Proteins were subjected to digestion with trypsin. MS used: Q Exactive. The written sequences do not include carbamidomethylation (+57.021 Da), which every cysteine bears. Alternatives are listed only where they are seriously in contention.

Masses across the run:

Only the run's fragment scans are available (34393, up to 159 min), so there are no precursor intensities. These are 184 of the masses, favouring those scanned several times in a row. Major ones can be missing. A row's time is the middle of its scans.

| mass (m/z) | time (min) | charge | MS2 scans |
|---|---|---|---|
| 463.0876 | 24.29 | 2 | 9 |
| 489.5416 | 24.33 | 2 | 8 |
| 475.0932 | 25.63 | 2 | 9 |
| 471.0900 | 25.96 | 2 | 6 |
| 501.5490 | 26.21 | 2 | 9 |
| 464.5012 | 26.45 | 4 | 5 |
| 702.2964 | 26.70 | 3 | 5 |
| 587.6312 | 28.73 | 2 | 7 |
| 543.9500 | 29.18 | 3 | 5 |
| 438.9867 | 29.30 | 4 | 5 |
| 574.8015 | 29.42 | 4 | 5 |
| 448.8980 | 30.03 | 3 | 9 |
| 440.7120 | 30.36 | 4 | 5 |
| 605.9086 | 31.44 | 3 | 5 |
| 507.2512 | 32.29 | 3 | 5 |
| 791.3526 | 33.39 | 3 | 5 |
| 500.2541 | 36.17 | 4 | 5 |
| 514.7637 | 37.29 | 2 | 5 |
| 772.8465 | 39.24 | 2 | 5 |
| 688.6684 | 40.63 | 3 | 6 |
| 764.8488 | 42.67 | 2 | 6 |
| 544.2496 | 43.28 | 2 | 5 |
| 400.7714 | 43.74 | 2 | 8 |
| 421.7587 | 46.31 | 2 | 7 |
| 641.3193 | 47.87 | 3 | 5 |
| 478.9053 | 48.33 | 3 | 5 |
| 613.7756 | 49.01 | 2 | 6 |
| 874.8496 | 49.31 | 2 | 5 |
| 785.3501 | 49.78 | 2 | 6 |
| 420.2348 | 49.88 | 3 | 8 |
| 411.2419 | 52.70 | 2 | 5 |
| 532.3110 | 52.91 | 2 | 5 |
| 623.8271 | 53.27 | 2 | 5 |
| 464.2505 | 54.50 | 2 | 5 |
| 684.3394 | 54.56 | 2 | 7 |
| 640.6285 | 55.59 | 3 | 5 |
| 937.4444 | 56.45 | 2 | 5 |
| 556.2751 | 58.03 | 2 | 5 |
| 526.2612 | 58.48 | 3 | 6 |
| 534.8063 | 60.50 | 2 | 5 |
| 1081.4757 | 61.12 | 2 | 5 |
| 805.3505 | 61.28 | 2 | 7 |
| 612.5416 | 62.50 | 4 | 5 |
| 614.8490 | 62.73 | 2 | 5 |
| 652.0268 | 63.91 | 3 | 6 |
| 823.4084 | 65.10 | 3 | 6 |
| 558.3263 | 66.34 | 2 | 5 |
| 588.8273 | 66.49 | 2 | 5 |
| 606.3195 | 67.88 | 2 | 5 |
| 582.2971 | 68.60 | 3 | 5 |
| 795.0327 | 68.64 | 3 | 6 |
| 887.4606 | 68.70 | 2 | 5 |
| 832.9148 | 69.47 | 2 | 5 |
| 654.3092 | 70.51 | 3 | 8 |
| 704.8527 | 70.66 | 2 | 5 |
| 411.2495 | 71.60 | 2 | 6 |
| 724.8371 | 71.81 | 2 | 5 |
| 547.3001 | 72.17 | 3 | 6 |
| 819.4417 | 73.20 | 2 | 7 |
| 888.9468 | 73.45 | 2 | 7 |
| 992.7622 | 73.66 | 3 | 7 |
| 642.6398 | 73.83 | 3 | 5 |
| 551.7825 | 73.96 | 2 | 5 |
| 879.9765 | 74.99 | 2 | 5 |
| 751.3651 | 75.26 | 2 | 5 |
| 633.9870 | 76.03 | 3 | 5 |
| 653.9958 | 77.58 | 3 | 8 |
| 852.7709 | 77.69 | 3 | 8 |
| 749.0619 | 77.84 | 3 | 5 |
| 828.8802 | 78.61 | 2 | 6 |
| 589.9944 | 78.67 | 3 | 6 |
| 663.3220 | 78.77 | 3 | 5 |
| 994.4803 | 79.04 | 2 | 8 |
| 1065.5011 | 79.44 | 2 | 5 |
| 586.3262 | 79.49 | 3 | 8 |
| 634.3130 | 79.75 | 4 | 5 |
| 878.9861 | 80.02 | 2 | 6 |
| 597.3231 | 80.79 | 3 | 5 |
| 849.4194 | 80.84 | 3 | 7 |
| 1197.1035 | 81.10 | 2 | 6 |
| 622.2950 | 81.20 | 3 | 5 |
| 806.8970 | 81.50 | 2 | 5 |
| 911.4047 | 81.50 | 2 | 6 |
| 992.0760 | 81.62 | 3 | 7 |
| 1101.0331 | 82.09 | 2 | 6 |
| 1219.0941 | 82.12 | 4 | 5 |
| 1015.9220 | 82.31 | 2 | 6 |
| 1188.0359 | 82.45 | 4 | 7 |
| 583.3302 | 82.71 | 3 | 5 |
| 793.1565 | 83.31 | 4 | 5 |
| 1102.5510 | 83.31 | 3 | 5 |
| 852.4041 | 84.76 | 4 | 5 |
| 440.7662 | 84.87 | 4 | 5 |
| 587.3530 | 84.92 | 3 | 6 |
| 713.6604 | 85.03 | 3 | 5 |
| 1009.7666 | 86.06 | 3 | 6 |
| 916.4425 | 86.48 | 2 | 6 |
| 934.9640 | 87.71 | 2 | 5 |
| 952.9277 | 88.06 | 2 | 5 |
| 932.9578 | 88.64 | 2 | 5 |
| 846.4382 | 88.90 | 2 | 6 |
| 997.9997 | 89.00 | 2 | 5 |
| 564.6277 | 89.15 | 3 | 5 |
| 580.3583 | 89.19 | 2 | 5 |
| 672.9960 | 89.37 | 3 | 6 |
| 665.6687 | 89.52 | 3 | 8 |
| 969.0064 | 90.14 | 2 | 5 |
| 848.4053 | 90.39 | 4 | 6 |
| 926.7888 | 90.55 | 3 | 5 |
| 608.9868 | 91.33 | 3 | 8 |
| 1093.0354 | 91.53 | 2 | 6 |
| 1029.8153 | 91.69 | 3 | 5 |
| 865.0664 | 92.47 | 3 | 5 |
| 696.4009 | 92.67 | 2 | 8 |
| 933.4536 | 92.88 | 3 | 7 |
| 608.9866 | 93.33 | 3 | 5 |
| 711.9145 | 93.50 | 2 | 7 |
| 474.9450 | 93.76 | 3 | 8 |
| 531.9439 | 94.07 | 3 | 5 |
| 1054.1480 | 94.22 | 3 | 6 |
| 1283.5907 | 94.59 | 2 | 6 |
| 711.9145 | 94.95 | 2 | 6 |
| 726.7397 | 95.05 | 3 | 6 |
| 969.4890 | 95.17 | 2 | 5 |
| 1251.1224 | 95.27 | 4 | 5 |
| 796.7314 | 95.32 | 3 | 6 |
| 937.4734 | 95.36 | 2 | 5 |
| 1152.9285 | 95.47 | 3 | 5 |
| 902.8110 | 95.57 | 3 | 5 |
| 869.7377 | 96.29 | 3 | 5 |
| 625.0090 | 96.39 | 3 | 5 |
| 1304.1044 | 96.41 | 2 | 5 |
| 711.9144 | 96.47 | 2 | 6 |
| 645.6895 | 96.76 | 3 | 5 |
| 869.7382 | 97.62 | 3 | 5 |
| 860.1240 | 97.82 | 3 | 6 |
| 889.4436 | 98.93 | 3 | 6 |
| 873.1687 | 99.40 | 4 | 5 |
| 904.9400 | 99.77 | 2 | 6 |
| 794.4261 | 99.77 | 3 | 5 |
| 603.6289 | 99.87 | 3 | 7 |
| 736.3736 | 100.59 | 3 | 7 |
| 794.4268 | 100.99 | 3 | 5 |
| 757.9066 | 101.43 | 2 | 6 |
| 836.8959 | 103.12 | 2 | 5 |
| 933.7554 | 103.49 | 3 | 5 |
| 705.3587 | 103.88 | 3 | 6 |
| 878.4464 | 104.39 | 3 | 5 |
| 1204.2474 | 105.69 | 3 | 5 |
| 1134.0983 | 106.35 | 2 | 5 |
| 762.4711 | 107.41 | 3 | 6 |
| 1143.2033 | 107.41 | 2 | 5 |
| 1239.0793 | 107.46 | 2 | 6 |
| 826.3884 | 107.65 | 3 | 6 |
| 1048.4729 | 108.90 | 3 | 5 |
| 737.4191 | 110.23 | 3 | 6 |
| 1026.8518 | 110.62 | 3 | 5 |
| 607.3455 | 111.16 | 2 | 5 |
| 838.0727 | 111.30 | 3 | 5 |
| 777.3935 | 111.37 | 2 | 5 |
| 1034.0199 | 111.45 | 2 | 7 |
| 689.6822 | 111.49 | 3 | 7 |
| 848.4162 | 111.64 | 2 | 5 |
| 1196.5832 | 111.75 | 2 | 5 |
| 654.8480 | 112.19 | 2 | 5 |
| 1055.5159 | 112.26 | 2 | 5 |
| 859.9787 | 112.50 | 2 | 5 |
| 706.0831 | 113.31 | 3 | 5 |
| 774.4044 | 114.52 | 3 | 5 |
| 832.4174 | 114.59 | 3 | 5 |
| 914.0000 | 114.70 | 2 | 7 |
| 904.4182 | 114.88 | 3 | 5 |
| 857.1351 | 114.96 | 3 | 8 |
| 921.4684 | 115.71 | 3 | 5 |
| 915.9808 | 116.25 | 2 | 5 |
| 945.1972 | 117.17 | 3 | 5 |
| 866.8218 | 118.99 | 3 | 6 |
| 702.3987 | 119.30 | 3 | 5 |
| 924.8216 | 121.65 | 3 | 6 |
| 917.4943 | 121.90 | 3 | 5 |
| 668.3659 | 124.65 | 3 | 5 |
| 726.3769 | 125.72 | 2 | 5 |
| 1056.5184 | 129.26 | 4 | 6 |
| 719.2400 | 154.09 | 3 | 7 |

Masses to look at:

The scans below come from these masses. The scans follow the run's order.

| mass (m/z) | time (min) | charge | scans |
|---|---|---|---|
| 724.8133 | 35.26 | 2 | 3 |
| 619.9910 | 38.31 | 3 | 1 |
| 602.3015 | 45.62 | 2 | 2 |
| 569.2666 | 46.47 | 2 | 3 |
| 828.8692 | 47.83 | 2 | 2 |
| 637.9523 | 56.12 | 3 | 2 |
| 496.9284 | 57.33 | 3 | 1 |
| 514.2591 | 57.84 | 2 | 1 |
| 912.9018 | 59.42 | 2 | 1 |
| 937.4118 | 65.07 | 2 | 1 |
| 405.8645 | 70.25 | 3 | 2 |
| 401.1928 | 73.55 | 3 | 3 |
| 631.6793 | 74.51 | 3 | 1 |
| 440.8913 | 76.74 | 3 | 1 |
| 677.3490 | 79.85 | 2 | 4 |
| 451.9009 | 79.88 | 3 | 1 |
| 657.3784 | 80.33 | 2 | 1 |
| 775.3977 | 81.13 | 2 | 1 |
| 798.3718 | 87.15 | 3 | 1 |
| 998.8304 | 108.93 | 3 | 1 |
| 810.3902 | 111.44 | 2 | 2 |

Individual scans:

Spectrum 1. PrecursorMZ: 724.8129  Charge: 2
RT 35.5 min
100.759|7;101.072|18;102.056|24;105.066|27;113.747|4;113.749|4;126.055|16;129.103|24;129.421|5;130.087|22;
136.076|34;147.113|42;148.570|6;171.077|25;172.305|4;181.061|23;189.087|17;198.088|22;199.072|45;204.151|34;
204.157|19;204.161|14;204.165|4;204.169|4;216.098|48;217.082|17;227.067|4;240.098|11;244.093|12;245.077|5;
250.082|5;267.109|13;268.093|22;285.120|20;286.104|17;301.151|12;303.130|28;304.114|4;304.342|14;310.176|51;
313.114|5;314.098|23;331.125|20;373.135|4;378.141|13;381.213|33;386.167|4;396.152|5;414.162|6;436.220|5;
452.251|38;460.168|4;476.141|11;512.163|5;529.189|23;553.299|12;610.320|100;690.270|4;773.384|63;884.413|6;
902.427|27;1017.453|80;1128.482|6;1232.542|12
Match: ESSQDEYGTAAYK (99%)
Annotated peaks: imm. Q 101.07; a1 102.06; y1-H2O 129.10; y1-NH3 130.09; imm. Y 136.08; y1 147.11; a2 189.09; int(SQ-H2O) 198.09; b2-H2O 199.07; int(SQ) 216.10; b2 217.08; int(DE-H2O) 227.07; int(QD) 244.09; int(DE) 245.08; int(SSQ-H2O) 285.12; b3-H2O 286.10; int(GTAA) 301.15; int(SSQ) 303.13; b3 304.11; y2 310.18; int(SQD-H2O) 313.11; int(SQD) 331.13; int(QDE) 373.14; y3 381.21; b4-H2O 414.16; y4 452.25; int(SQDE) 460.17; b5-H2O 529.19; y5 553.30; y6 610.32; y7 773.38; y8-H2O 884.41; y8 902.43; y9 1017.45; y10-NH3 1128.48; y11 1232.54

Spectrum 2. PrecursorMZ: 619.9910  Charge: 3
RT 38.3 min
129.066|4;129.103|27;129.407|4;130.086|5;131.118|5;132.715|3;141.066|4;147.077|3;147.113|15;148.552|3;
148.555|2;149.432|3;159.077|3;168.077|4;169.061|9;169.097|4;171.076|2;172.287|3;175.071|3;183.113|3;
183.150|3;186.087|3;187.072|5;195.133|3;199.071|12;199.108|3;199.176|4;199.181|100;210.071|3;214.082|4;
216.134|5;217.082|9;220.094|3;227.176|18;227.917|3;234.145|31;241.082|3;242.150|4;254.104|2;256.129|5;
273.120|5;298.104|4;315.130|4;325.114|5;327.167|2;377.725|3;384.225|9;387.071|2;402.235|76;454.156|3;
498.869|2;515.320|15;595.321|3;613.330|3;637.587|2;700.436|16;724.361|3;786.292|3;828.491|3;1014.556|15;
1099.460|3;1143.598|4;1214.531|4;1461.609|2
Match: LLQGSSEEGEQGKLPASK (99%)
Annotated peaks: y1-H2O 129.10; y1-NH3 130.09; int(AS-H2O) 141.07; int(SS-CO) 147.08; y1 147.11; int(AS) 159.08; int(EG-H2O) 169.06; int(PA) 169.10; int(SS) 175.07; int(QG) 186.09; int(EG) 187.07; int(SE-H2O) 199.07; a2 199.18; y2-H2O 216.13; int(SE) 217.08; b2 227.18; y2 234.15; int(LQ) 242.15; int(PAS) 256.13; int(QGS) 273.12; int(GEQ) 315.13; y4-H2O 384.23; y4 402.24; y5 515.32; y7 700.44; y8 828.49; y10 1014.56; y11 1143.60

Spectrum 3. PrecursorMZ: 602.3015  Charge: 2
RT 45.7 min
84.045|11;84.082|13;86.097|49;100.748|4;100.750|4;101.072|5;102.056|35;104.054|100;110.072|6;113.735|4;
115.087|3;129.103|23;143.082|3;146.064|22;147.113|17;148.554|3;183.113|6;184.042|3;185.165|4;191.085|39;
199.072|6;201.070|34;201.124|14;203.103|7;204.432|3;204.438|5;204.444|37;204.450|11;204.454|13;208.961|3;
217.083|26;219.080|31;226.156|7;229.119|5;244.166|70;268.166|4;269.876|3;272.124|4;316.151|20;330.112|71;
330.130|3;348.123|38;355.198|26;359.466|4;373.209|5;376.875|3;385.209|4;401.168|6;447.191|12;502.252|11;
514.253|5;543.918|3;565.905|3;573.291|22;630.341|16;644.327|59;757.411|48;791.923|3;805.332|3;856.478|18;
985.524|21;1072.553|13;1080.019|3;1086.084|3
Match: MSEVIAAEEPK (99%)
Annotated peaks: imm. E-H2O 84.05; imm. K-NH3 84.08; imm. L/I 86.10; imm. E 102.06; imm. M 104.05; int(AA-CO) 115.09; y1-H2O 129.10; int(AA) 143.08; y1 147.11; a2 191.09; int(SE-H2O) 199.07; b2-H2O 201.07; int(EV-CO) 201.12; int(SE) 217.08; b2 219.08; y2-H2O 226.16; int(EV) 229.12; y2 244.17; int(AAE) 272.12; int(SEV) 316.15; b3-H2O 330.11; int(AEE) 330.13; b3 348.12; y3-H2O 355.20; y3 373.21; int(IAAE) 385.21; int(AAEE) 401.17; b4 447.19; y4 502.25; y5 573.29; y6 644.33; y7 757.41; y8 856.48; y9 985.52; y10 1072.55

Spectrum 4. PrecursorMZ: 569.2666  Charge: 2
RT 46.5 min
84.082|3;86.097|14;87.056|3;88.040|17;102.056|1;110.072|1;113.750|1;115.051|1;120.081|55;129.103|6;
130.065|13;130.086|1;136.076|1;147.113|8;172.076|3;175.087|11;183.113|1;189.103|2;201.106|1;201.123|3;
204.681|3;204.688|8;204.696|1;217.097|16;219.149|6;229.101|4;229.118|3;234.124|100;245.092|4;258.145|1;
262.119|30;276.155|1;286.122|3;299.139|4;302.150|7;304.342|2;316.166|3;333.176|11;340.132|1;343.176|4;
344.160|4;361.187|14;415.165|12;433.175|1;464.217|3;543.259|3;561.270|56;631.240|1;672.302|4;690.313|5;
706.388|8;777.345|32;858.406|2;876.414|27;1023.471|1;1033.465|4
Match: NFVSEPMGEK (99%)
Annotated peaks: imm. K-NH3 84.08; a1 87.06; imm. E 102.06; imm. F 120.08; y1-H2O 129.10; y1-NH3 130.09; y1 147.11; int(PM-CO) 201.11; int(PM) 229.10; a2 234.12; b2-NH3 245.09; y2-H2O 258.15; b2 262.12; y2 276.16; int(PMG) 286.12; y3 333.18; b3-H2O 343.18; b3-NH3 344.16; b3 361.19; int(EPMG) 415.17; y4 464.22; y5-H2O 543.26; y5 561.27; y6-H2O 672.30; y6 690.31; y7 777.35; y8-H2O 858.41; y8 876.41

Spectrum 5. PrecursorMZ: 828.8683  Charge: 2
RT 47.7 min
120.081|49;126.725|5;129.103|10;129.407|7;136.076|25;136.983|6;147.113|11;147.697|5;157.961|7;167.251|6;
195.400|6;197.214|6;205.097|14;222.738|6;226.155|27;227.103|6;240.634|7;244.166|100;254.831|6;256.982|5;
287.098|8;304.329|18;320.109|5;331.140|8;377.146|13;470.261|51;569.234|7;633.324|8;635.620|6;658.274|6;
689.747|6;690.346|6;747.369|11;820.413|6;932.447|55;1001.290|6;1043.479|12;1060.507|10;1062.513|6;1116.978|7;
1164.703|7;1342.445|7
Match: FGGDGYQGGAGGYPEPK (99%)
Annotated peaks: imm. F 120.08; y1-H2O 129.10; imm. Y 136.08; y1 147.11; b2 205.10; y2-H2O 226.16; int(PE) 227.10; y2 244.17; int(GGDG) 287.10; b4 377.15; y4 470.26; y5 633.32; y6 690.35; y7 747.37; y10 932.45; y11-NH3 1043.48; y11 1060.51

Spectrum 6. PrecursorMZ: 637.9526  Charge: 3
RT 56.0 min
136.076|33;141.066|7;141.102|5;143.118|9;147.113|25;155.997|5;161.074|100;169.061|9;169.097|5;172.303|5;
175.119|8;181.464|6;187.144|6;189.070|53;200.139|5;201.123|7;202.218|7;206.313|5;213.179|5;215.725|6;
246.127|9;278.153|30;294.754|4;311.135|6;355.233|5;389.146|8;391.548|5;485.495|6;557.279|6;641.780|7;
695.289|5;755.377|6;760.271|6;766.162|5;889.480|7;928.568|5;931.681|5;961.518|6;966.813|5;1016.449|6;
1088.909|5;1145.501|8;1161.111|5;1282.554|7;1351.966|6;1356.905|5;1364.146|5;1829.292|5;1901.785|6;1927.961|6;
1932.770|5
Match: GMEAAGIHETCYNSIMK (99%)
Annotated peaks: imm. Y 136.08; y1 147.11; a2 161.07; b2 189.07; int(SI) 201.12; y2 278.15; b4 389.15; y10++ 641.78; y6 755.38; y8 1016.45; y9 1145.50; y10 1282.55

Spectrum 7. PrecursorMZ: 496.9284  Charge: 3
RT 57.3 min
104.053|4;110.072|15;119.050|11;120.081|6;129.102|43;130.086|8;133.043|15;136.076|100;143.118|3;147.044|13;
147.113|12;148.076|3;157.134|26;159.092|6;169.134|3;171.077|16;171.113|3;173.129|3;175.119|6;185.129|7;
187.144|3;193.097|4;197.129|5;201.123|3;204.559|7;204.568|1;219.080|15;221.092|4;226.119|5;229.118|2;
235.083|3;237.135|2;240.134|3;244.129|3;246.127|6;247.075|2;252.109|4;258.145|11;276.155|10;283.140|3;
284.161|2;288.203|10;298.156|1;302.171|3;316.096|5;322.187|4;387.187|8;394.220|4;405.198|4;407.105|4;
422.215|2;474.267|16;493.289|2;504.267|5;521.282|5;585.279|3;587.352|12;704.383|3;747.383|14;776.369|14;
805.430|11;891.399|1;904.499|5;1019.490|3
Match: YGLNHVTSLVEEK (99%)
Annotated peaks: imm. H 110.07; y1-H2O 129.10; y1-NH3 130.09; imm. Y 136.08; y1 147.11; a2 193.10; b2 221.09; y2-H2O 258.15; y2 276.16; int(TSL-H2O) 284.16; int(TSL) 302.17; y3-H2O 387.19; y3 405.20; int(GLNH) 422.22; y4 504.27; y9++ 521.28; b5 585.28; y6 704.38; y7 805.43; y8 904.50
Further peaks fit a co-eluting peptide: DMCIGELR/2 at m/z 497.23, with y1 175.12; b2 247.08; y2 288.20; b3 407.11; y4 474.27; y5 587.35; y6 747.38

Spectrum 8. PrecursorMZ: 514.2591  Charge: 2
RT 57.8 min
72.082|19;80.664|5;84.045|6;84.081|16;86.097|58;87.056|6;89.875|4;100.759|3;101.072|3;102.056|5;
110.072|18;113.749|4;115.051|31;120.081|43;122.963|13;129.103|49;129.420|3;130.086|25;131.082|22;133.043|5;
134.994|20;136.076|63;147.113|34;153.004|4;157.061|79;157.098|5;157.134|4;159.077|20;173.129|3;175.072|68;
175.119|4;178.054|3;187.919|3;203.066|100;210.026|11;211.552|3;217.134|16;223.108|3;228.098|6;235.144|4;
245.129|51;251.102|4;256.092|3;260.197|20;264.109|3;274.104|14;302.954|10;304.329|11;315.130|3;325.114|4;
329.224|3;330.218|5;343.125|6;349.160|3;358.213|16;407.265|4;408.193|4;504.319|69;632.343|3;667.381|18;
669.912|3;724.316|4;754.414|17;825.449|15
Match: SDASYPFLK (50%); else SDASYPFIK (50%)
The I/L forms fit the peaks equally well.
Annotated peaks under the best match: imm. K-NH3 84.08; imm. L/I 86.10; imm. F 120.08; y1-H2O 129.10; y1-NH3 130.09; int(AS-CO) 131.08; imm. Y 136.08; y1 147.11; int(AS) 159.08; a2 175.07; b2 203.07; int(PF-CO) 217.13; int(SY-CO) 223.11; int(PF) 245.13; int(SY) 251.10; b3-H2O 256.09; y2 260.20; b3 274.10; b4-H2O 343.13; int(PFL) 358.21; y3 407.27; int(YPF) 408.19; y4 504.32; y5 667.38; y6 754.41; y7 825.45

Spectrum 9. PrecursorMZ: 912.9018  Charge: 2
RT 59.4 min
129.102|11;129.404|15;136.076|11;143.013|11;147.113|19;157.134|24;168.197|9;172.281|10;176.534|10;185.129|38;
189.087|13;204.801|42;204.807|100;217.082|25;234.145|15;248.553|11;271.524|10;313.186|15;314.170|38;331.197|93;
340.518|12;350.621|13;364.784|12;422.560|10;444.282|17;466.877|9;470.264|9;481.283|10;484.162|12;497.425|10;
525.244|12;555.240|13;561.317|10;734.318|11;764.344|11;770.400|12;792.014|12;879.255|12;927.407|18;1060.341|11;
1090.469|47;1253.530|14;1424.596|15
Match: IADTGNYYYCCLPSK (99%)
Annotated peaks: y1-H2O 129.10; imm. Y 136.08; y1 147.11; a2 157.13; b2 185.13; int(DT-CO) 189.09; int(DT) 217.08; y2 234.15; y3-H2O 313.19; y3-NH3 314.17; y3 331.20; y4 444.28; b6-NH3 555.24; y6 764.34; y7 927.41; y8 1090.47; y9 1253.53; y11 1424.60

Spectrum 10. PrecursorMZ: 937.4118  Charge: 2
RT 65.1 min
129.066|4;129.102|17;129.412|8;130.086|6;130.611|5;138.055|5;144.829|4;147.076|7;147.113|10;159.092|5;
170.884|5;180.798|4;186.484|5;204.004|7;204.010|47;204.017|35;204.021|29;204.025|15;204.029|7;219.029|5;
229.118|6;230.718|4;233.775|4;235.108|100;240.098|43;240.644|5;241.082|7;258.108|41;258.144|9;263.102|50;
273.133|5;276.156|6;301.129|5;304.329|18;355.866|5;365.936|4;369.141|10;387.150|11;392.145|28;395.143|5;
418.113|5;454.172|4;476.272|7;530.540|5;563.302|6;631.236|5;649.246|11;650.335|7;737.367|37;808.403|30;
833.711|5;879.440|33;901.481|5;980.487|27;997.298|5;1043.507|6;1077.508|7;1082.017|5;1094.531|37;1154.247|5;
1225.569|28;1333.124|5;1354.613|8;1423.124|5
Match: DFEQEMNTAASSSSLEK (99%)
Annotated peaks: y1-H2O 129.10; y1-NH3 130.09; y1 147.11; a2 235.11; int(EQ-H2O) 240.10; int(EQ) 258.11; y2-H2O 258.14; b2 263.10; y2 276.16; int(EQE-H2O) 369.14; int(EQE) 387.15; b3 392.15; y4 476.27; y5 563.30; b5-H2O 631.24; b5 649.25; y6 650.34; y7 737.37; y8 808.40; y9 879.44; y10 980.49; y11-NH3 1077.51; y11 1094.53; y12 1225.57; y13 1354.61

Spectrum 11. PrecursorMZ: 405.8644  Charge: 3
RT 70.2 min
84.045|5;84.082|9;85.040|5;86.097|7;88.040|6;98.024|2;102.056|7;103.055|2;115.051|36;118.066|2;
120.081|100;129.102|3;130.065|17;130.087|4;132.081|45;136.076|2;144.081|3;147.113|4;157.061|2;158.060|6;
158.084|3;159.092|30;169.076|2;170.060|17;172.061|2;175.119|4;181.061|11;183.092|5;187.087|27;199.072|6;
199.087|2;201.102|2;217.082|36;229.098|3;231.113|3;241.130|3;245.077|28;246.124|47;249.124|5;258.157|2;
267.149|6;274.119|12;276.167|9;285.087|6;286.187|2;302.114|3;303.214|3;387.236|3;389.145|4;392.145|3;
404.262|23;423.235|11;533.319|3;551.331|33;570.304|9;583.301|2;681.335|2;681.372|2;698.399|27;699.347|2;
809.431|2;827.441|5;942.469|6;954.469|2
Match: unidentified

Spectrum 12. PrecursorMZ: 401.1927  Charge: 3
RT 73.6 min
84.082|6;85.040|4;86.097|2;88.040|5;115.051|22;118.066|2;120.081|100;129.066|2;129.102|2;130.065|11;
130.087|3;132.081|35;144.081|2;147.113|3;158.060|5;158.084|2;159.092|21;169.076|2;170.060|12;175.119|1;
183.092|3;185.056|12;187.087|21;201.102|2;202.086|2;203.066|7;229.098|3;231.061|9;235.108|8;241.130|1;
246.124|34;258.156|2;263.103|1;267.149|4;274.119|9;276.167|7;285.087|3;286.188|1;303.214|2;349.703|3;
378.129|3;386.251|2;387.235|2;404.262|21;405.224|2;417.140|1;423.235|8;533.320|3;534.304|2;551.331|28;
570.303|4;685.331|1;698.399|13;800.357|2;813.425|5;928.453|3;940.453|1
Match: SWDDFFTRK (99%)
Annotated peaks: imm. K-NH3 84.08; imm. D 88.04; imm. F 120.08; y1-H2O 129.10; y1-NH3 130.09; y1 147.11; imm. W 159.09; int(DD-CO) 203.07; int(DD) 231.06; int(DF-CO) 235.11; a2 246.12; int(TR) 258.16; int(DF) 263.10; b2 274.12; y4++ 276.17; y2-NH3 286.19; y2 303.21; y5++ 349.70; int(DDF) 378.13; y3-H2O 386.25; y3-NH3 387.24; y3 404.26; int(FTR) 405.22; int(WDD) 417.14; y4-H2O 533.32; y4-NH3 534.30; y4 551.33; y5 698.40; y6 813.43; y7 928.45

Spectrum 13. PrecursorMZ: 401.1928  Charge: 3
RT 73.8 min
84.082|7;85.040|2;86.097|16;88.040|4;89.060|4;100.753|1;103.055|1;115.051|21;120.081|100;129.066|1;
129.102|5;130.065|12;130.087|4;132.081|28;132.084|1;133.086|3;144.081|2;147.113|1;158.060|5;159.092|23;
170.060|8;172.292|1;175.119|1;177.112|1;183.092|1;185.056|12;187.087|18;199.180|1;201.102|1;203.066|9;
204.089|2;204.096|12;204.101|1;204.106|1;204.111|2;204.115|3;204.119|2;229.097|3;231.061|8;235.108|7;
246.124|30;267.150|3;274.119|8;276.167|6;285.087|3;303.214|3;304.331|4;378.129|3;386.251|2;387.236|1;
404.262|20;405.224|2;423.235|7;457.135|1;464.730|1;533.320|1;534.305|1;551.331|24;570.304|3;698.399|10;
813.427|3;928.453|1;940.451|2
Same precursor as scan 12 and at about the same time. Shared peaks include that scan's y1, y2, y3, y4, y4++, y5, y6 and y7.
Match: SWDDFFTRK (99%)
Annotated peaks: imm. K-NH3 84.08; imm. D 88.04; imm. F 120.08; y1-H2O 129.10; y1-NH3 130.09; y1 147.11; imm. W 159.09; int(DD-CO) 203.07; int(DD) 231.06; a2 246.12; b2 274.12; y4++ 276.17; y2 303.21; int(DDF) 378.13; y3-H2O 386.25; y3-NH3 387.24; y3 404.26; int(FTR) 405.22; y7++ 464.73; y4-H2O 533.32; y4-NH3 534.31; y4 551.33; y5 698.40; y6 813.43; y7 928.45

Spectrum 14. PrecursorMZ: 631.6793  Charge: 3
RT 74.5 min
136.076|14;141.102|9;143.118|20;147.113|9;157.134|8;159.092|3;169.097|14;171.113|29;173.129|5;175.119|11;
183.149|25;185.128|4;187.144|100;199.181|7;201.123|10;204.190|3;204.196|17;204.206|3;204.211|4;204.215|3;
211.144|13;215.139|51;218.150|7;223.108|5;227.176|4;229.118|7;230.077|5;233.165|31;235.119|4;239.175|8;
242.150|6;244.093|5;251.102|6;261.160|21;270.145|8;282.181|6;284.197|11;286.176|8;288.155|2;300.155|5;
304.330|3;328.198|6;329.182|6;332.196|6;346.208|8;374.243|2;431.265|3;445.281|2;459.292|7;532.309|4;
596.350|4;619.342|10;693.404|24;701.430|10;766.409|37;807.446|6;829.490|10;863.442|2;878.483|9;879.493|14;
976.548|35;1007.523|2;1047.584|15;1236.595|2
Match: VAIFLLDNEANPHIQAK (99%)
Annotated peaks: a2 143.12; y1 147.11; b2 171.11; y2-NH3 201.12; y2 218.15; b3 284.20; y3-H2O 328.20; y3-NH3 329.18; int(AIF) 332.20; y3 346.21; int(IFL) 374.24; b4 431.27; int(AIFL) 445.28; y4 459.29; y5 596.35; y6 693.40; y7 807.45; y8 878.48; y9 1007.52; y11 1236.60

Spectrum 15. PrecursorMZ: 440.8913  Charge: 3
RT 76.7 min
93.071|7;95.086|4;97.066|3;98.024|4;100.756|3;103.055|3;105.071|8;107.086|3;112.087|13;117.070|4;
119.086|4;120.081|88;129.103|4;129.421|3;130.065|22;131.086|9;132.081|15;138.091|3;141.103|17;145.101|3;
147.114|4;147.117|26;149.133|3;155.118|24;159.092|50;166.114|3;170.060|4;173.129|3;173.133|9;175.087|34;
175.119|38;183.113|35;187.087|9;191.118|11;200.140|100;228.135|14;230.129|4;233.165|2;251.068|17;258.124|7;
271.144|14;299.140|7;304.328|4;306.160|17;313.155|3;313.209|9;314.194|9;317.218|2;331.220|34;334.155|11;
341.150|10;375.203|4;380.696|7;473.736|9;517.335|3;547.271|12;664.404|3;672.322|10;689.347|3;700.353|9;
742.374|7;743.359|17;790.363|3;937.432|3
Match: NLFWAGWDRR (99%)
Annotated peaks: imm. R-NH3 112.09; imm. F 120.08; imm. W 159.09; y2++ 166.11; y1 175.12; a2 200.14; b2 228.14; int(WA-CO) 230.13; int(WA) 258.12; int(FW-CO) 306.16; y2-H2O 313.21; y2-NH3 314.19; y2 331.22; int(FW) 334.16; b3 375.20; y6++ 380.70; y7++ 473.74; y8++ 547.27; b6 689.35; y6-H2O 742.37; y6-NH3 743.36

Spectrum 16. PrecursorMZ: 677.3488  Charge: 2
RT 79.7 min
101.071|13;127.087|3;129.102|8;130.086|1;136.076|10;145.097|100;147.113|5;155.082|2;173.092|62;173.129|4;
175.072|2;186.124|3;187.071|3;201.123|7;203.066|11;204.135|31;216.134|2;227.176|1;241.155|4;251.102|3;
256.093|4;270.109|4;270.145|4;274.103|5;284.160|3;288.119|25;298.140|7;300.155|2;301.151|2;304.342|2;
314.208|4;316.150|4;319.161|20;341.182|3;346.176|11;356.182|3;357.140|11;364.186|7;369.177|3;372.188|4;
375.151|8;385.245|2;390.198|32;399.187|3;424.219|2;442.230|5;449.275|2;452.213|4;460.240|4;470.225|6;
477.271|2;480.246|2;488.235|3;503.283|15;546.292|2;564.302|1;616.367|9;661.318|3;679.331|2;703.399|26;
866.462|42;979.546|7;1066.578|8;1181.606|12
Match: TADSLYSLIADGK (99%)
Annotated peaks: y1-H2O 129.10; y1-NH3 130.09; imm. Y 136.08; a2 145.10; y1 147.11; b2-H2O 155.08; b2 173.09; int(SL-CO) 173.13; int(DS-CO) 175.07; y2-H2O 186.12; int(AD) 187.07; int(SL) 201.12; int(DS) 203.07; y2 204.14; int(LI) 227.18; int(YS) 251.10; int(ADS-H2O) 256.09; b3-H2O 270.11; int(ADS) 274.10; b3 288.12; int(DSL-H2O) 298.14; int(IAD) 300.16; y3-H2O 301.15; int(SLI) 314.21; int(DSL) 316.15; y3 319.16; int(SLY-H2O) 346.18; b4-H2O 357.14; int(SLY) 364.19; y4-H2O 372.19; b4 375.15; int(SLIA) 385.25; y4 390.20; a5 460.24; b5-H2O 470.23; int(LYSL) 477.27; b5 488.24; y5 503.28; y6 616.37; y7 703.40; y8 866.46; y9 979.55; y10 1066.58; y11 1181.61

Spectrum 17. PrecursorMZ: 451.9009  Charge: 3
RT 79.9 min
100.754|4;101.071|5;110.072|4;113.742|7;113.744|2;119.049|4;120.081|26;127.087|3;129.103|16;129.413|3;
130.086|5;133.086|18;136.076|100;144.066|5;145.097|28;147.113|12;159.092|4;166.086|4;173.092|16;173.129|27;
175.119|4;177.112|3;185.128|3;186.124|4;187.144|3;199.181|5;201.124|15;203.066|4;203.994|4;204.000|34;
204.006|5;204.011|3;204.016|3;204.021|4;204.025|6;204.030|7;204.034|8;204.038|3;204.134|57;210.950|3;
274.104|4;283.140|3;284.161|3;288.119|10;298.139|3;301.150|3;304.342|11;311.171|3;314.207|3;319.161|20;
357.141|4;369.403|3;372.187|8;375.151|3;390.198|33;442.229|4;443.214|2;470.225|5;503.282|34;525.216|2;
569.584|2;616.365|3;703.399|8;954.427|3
Same neutral mass as scan 16, in a different charge state and at about the same time. Shared peaks include scan 16's b4, y1, y2, y3, y4, y5, y6 and y7.
Match: TADSLYSLIADGK (99%)
Annotated peaks: y1-H2O 129.10; y1-NH3 130.09; imm. Y 136.08; a2 145.10; y1 147.11; b2 173.09; int(SL-CO) 173.13; int(IA) 185.13; y2-H2O 186.12; int(SL) 201.12; int(DS) 203.07; y2 204.13; int(ADS) 274.10; b3 288.12; y3-H2O 301.15; int(SLI) 314.21; y3 319.16; b4-H2O 357.14; y4-H2O 372.19; b4 375.15; y4 390.20; b5-H2O 470.23; y5 503.28; y6 616.37; y7 703.40

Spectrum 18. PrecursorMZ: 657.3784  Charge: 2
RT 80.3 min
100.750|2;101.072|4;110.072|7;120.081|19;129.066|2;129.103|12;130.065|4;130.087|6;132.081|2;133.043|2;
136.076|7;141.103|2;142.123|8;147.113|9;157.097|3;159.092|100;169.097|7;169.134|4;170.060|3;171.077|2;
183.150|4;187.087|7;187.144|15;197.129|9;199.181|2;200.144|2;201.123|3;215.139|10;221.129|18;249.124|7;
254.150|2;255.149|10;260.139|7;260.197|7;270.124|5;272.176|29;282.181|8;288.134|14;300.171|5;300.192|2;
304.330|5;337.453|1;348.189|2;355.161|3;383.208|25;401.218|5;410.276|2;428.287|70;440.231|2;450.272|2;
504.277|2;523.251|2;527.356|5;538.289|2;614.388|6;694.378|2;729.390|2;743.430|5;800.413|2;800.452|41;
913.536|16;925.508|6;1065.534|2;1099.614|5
Match: ITWIGESVPALK (99%)
Annotated peaks: y1-H2O 129.10; y1-NH3 130.09; int(PA-CO) 141.10; y1 147.11; imm. W 159.09; int(PA) 169.10; a2 187.14; b2-H2O 197.13; b2 215.14; int(TW-CO) 260.14; y2 260.20; int(TW-H2O) 270.12; int(WI-CO) 272.18; int(PAL) 282.18; int(TW) 288.13; int(WI) 300.17; b3-H2O 383.21; b3 401.22; y4-H2O 410.28; y4 428.29; y5 527.36; y6 614.39; y7 743.43; y8 800.45; y9 913.54; y10 1099.61

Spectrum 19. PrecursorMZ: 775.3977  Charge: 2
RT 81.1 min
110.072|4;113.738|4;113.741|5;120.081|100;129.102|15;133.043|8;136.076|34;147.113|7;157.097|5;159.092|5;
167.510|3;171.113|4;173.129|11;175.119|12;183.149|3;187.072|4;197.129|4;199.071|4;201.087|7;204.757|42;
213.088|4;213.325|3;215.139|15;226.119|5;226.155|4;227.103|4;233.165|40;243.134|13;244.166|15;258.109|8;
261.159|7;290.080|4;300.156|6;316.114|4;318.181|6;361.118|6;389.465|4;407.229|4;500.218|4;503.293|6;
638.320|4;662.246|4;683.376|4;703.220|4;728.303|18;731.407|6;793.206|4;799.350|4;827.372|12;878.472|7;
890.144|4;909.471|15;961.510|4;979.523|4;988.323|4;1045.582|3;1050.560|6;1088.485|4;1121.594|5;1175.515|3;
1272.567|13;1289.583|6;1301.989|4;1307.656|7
Match: IEGEAATFLDQISR (99%)
Annotated peaks: imm. F 120.08; y1 175.12; a2 215.14; b2 243.13; int(GEA) 258.11; b3 300.16; int(EGE) 316.11; y4 503.29; y6 731.41; y7 878.47; y8-H2O 961.51; y8 979.52; y9 1050.56; y10 1121.59; y12 1307.66

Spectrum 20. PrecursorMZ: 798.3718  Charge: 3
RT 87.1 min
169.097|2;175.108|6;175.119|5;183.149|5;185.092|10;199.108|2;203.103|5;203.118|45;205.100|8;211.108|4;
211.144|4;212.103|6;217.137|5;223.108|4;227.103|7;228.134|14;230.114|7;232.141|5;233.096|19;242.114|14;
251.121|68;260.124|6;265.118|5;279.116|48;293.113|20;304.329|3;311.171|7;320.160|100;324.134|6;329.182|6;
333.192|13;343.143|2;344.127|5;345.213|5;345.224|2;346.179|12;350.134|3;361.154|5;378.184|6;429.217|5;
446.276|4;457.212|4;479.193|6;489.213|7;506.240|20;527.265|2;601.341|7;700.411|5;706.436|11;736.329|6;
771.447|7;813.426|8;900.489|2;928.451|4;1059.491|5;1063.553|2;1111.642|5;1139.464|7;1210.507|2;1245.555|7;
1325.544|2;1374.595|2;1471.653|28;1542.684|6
Match: FMVQTMLAPEGEMDHETLWK (99%)
Annotated peaks: a2 251.12; b2 279.12; int(VQT-H2O) 311.17; int(VQT) 329.18; y2 333.19; int(QTM-H2O) 343.14; int(TML) 346.18; int(QTM) 361.15; b3 378.18; y3 446.28; b4-NH3 489.21; b4 506.24; y12++ 736.33; y6 813.43; y7 928.45; y8 1059.49; y10 1245.56; y11 1374.60; y12 1471.65; y13 1542.68

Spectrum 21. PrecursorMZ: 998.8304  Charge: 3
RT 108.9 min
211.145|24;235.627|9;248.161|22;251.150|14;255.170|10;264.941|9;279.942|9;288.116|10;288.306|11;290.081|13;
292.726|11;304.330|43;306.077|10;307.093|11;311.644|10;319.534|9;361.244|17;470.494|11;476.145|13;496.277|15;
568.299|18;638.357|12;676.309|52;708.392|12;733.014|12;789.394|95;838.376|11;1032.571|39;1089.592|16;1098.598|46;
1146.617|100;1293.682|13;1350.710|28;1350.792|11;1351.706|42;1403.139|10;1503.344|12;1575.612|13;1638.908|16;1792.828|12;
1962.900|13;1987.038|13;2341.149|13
Match: HIDYFLPIVADCEAGFGGPLNAFELTK (90%)
Annotated peaks: int(LP) 211.15; y2 248.16; b2 251.15; int(CE) 290.08; y3 361.24; int(ADCE) 476.15; int(PIVAD) 496.28; b5 676.31; y6 708.39; b6 789.39; y9 1032.57; y10 1089.59; b9 1098.60; y11 1146.62; y12 1293.68; y13 1350.71; y13 isotope 1351.71; b18 1962.90

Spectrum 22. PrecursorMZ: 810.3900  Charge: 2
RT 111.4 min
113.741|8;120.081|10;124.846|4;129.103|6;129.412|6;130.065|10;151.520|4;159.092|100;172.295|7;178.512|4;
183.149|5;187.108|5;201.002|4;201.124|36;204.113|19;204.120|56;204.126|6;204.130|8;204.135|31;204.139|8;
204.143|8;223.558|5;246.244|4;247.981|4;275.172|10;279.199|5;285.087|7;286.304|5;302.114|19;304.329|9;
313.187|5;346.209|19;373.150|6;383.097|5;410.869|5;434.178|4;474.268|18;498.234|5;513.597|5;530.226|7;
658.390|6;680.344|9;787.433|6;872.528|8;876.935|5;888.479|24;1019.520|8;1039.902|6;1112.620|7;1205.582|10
Match: DLWDAMTEAIQAAGK (95%)
Annotated peaks: y1-H2O 129.10; imm. W 159.09; y2-NH3 187.11; a2 201.12; y2 204.14; y3 275.17; int(WD) 302.11; int(AIQ) 313.19; y4 346.21; int(WDA) 373.15; y5 474.27; b4 530.23; y7 658.39; y8 787.43; y9 888.48; y10 1019.52; y12 1205.58

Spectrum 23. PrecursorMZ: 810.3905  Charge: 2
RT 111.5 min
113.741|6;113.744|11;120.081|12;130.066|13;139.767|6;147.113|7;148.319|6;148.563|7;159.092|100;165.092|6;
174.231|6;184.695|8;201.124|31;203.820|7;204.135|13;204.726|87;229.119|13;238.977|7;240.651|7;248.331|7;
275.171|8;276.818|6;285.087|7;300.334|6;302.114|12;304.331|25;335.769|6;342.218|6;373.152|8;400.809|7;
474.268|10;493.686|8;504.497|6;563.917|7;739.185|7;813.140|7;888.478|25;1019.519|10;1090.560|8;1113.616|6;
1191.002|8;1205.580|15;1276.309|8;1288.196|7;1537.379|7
The same precursor as scan 22 and at about the same time. Shared peaks include that scan's y2, y3, y5, y9, y10 and y12.
Match: DLWDAMTEAIQAAGK (99%)
Annotated peaks: y1 147.11; imm. W 159.09; a2 201.12; y2 204.14; b2 229.12; y3 275.17; int(WD) 302.11; int(WDA) 373.15; y5 474.27; y9 888.48; y10 1019.52; y11 1090.56; y12 1205.58

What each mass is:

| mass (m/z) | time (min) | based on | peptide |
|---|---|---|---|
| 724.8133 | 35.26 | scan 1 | ESSQDEYGTAAYK |
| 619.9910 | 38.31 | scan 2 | LLQGSSEEGEQGKLPASK |
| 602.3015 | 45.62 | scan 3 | MSEVIAAEEPK |
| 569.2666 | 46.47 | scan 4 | NFVSEPMGEK |
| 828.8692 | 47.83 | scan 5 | FGGDGYQGGAGGYPEPK |
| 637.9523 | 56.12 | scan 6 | GMEAAGIHETCYNSIMK |
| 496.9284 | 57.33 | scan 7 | YGLNHVTSLVEEK |
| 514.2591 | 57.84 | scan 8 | SDASYPFLK (I or L uncertain) |
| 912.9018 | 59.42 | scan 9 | IADTGNYYYCCLPSK |
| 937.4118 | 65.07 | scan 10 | DFEQEMNTAASSSSLEK |
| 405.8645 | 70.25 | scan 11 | unlabelled |
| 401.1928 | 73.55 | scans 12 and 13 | SWDDFFTRK |
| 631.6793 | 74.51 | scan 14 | VAIFLLDNEANPHIQAK |
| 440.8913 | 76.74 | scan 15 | NLFWAGWDRR |
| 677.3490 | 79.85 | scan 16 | TADSLYSLIADGK |
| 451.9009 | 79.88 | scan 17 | TADSLYSLIADGK |
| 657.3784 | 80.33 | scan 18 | ITWIGESVPALK |
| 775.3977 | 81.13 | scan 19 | IEGEAATFLDQISR |
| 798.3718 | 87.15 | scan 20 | FMVQTMLAPEGEMDHETLWK |
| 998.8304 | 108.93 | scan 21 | HIDYFLPIVADCEAGFGGPLNAFELTK |
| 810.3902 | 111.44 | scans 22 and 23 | DLWDAMTEAIQAAGK |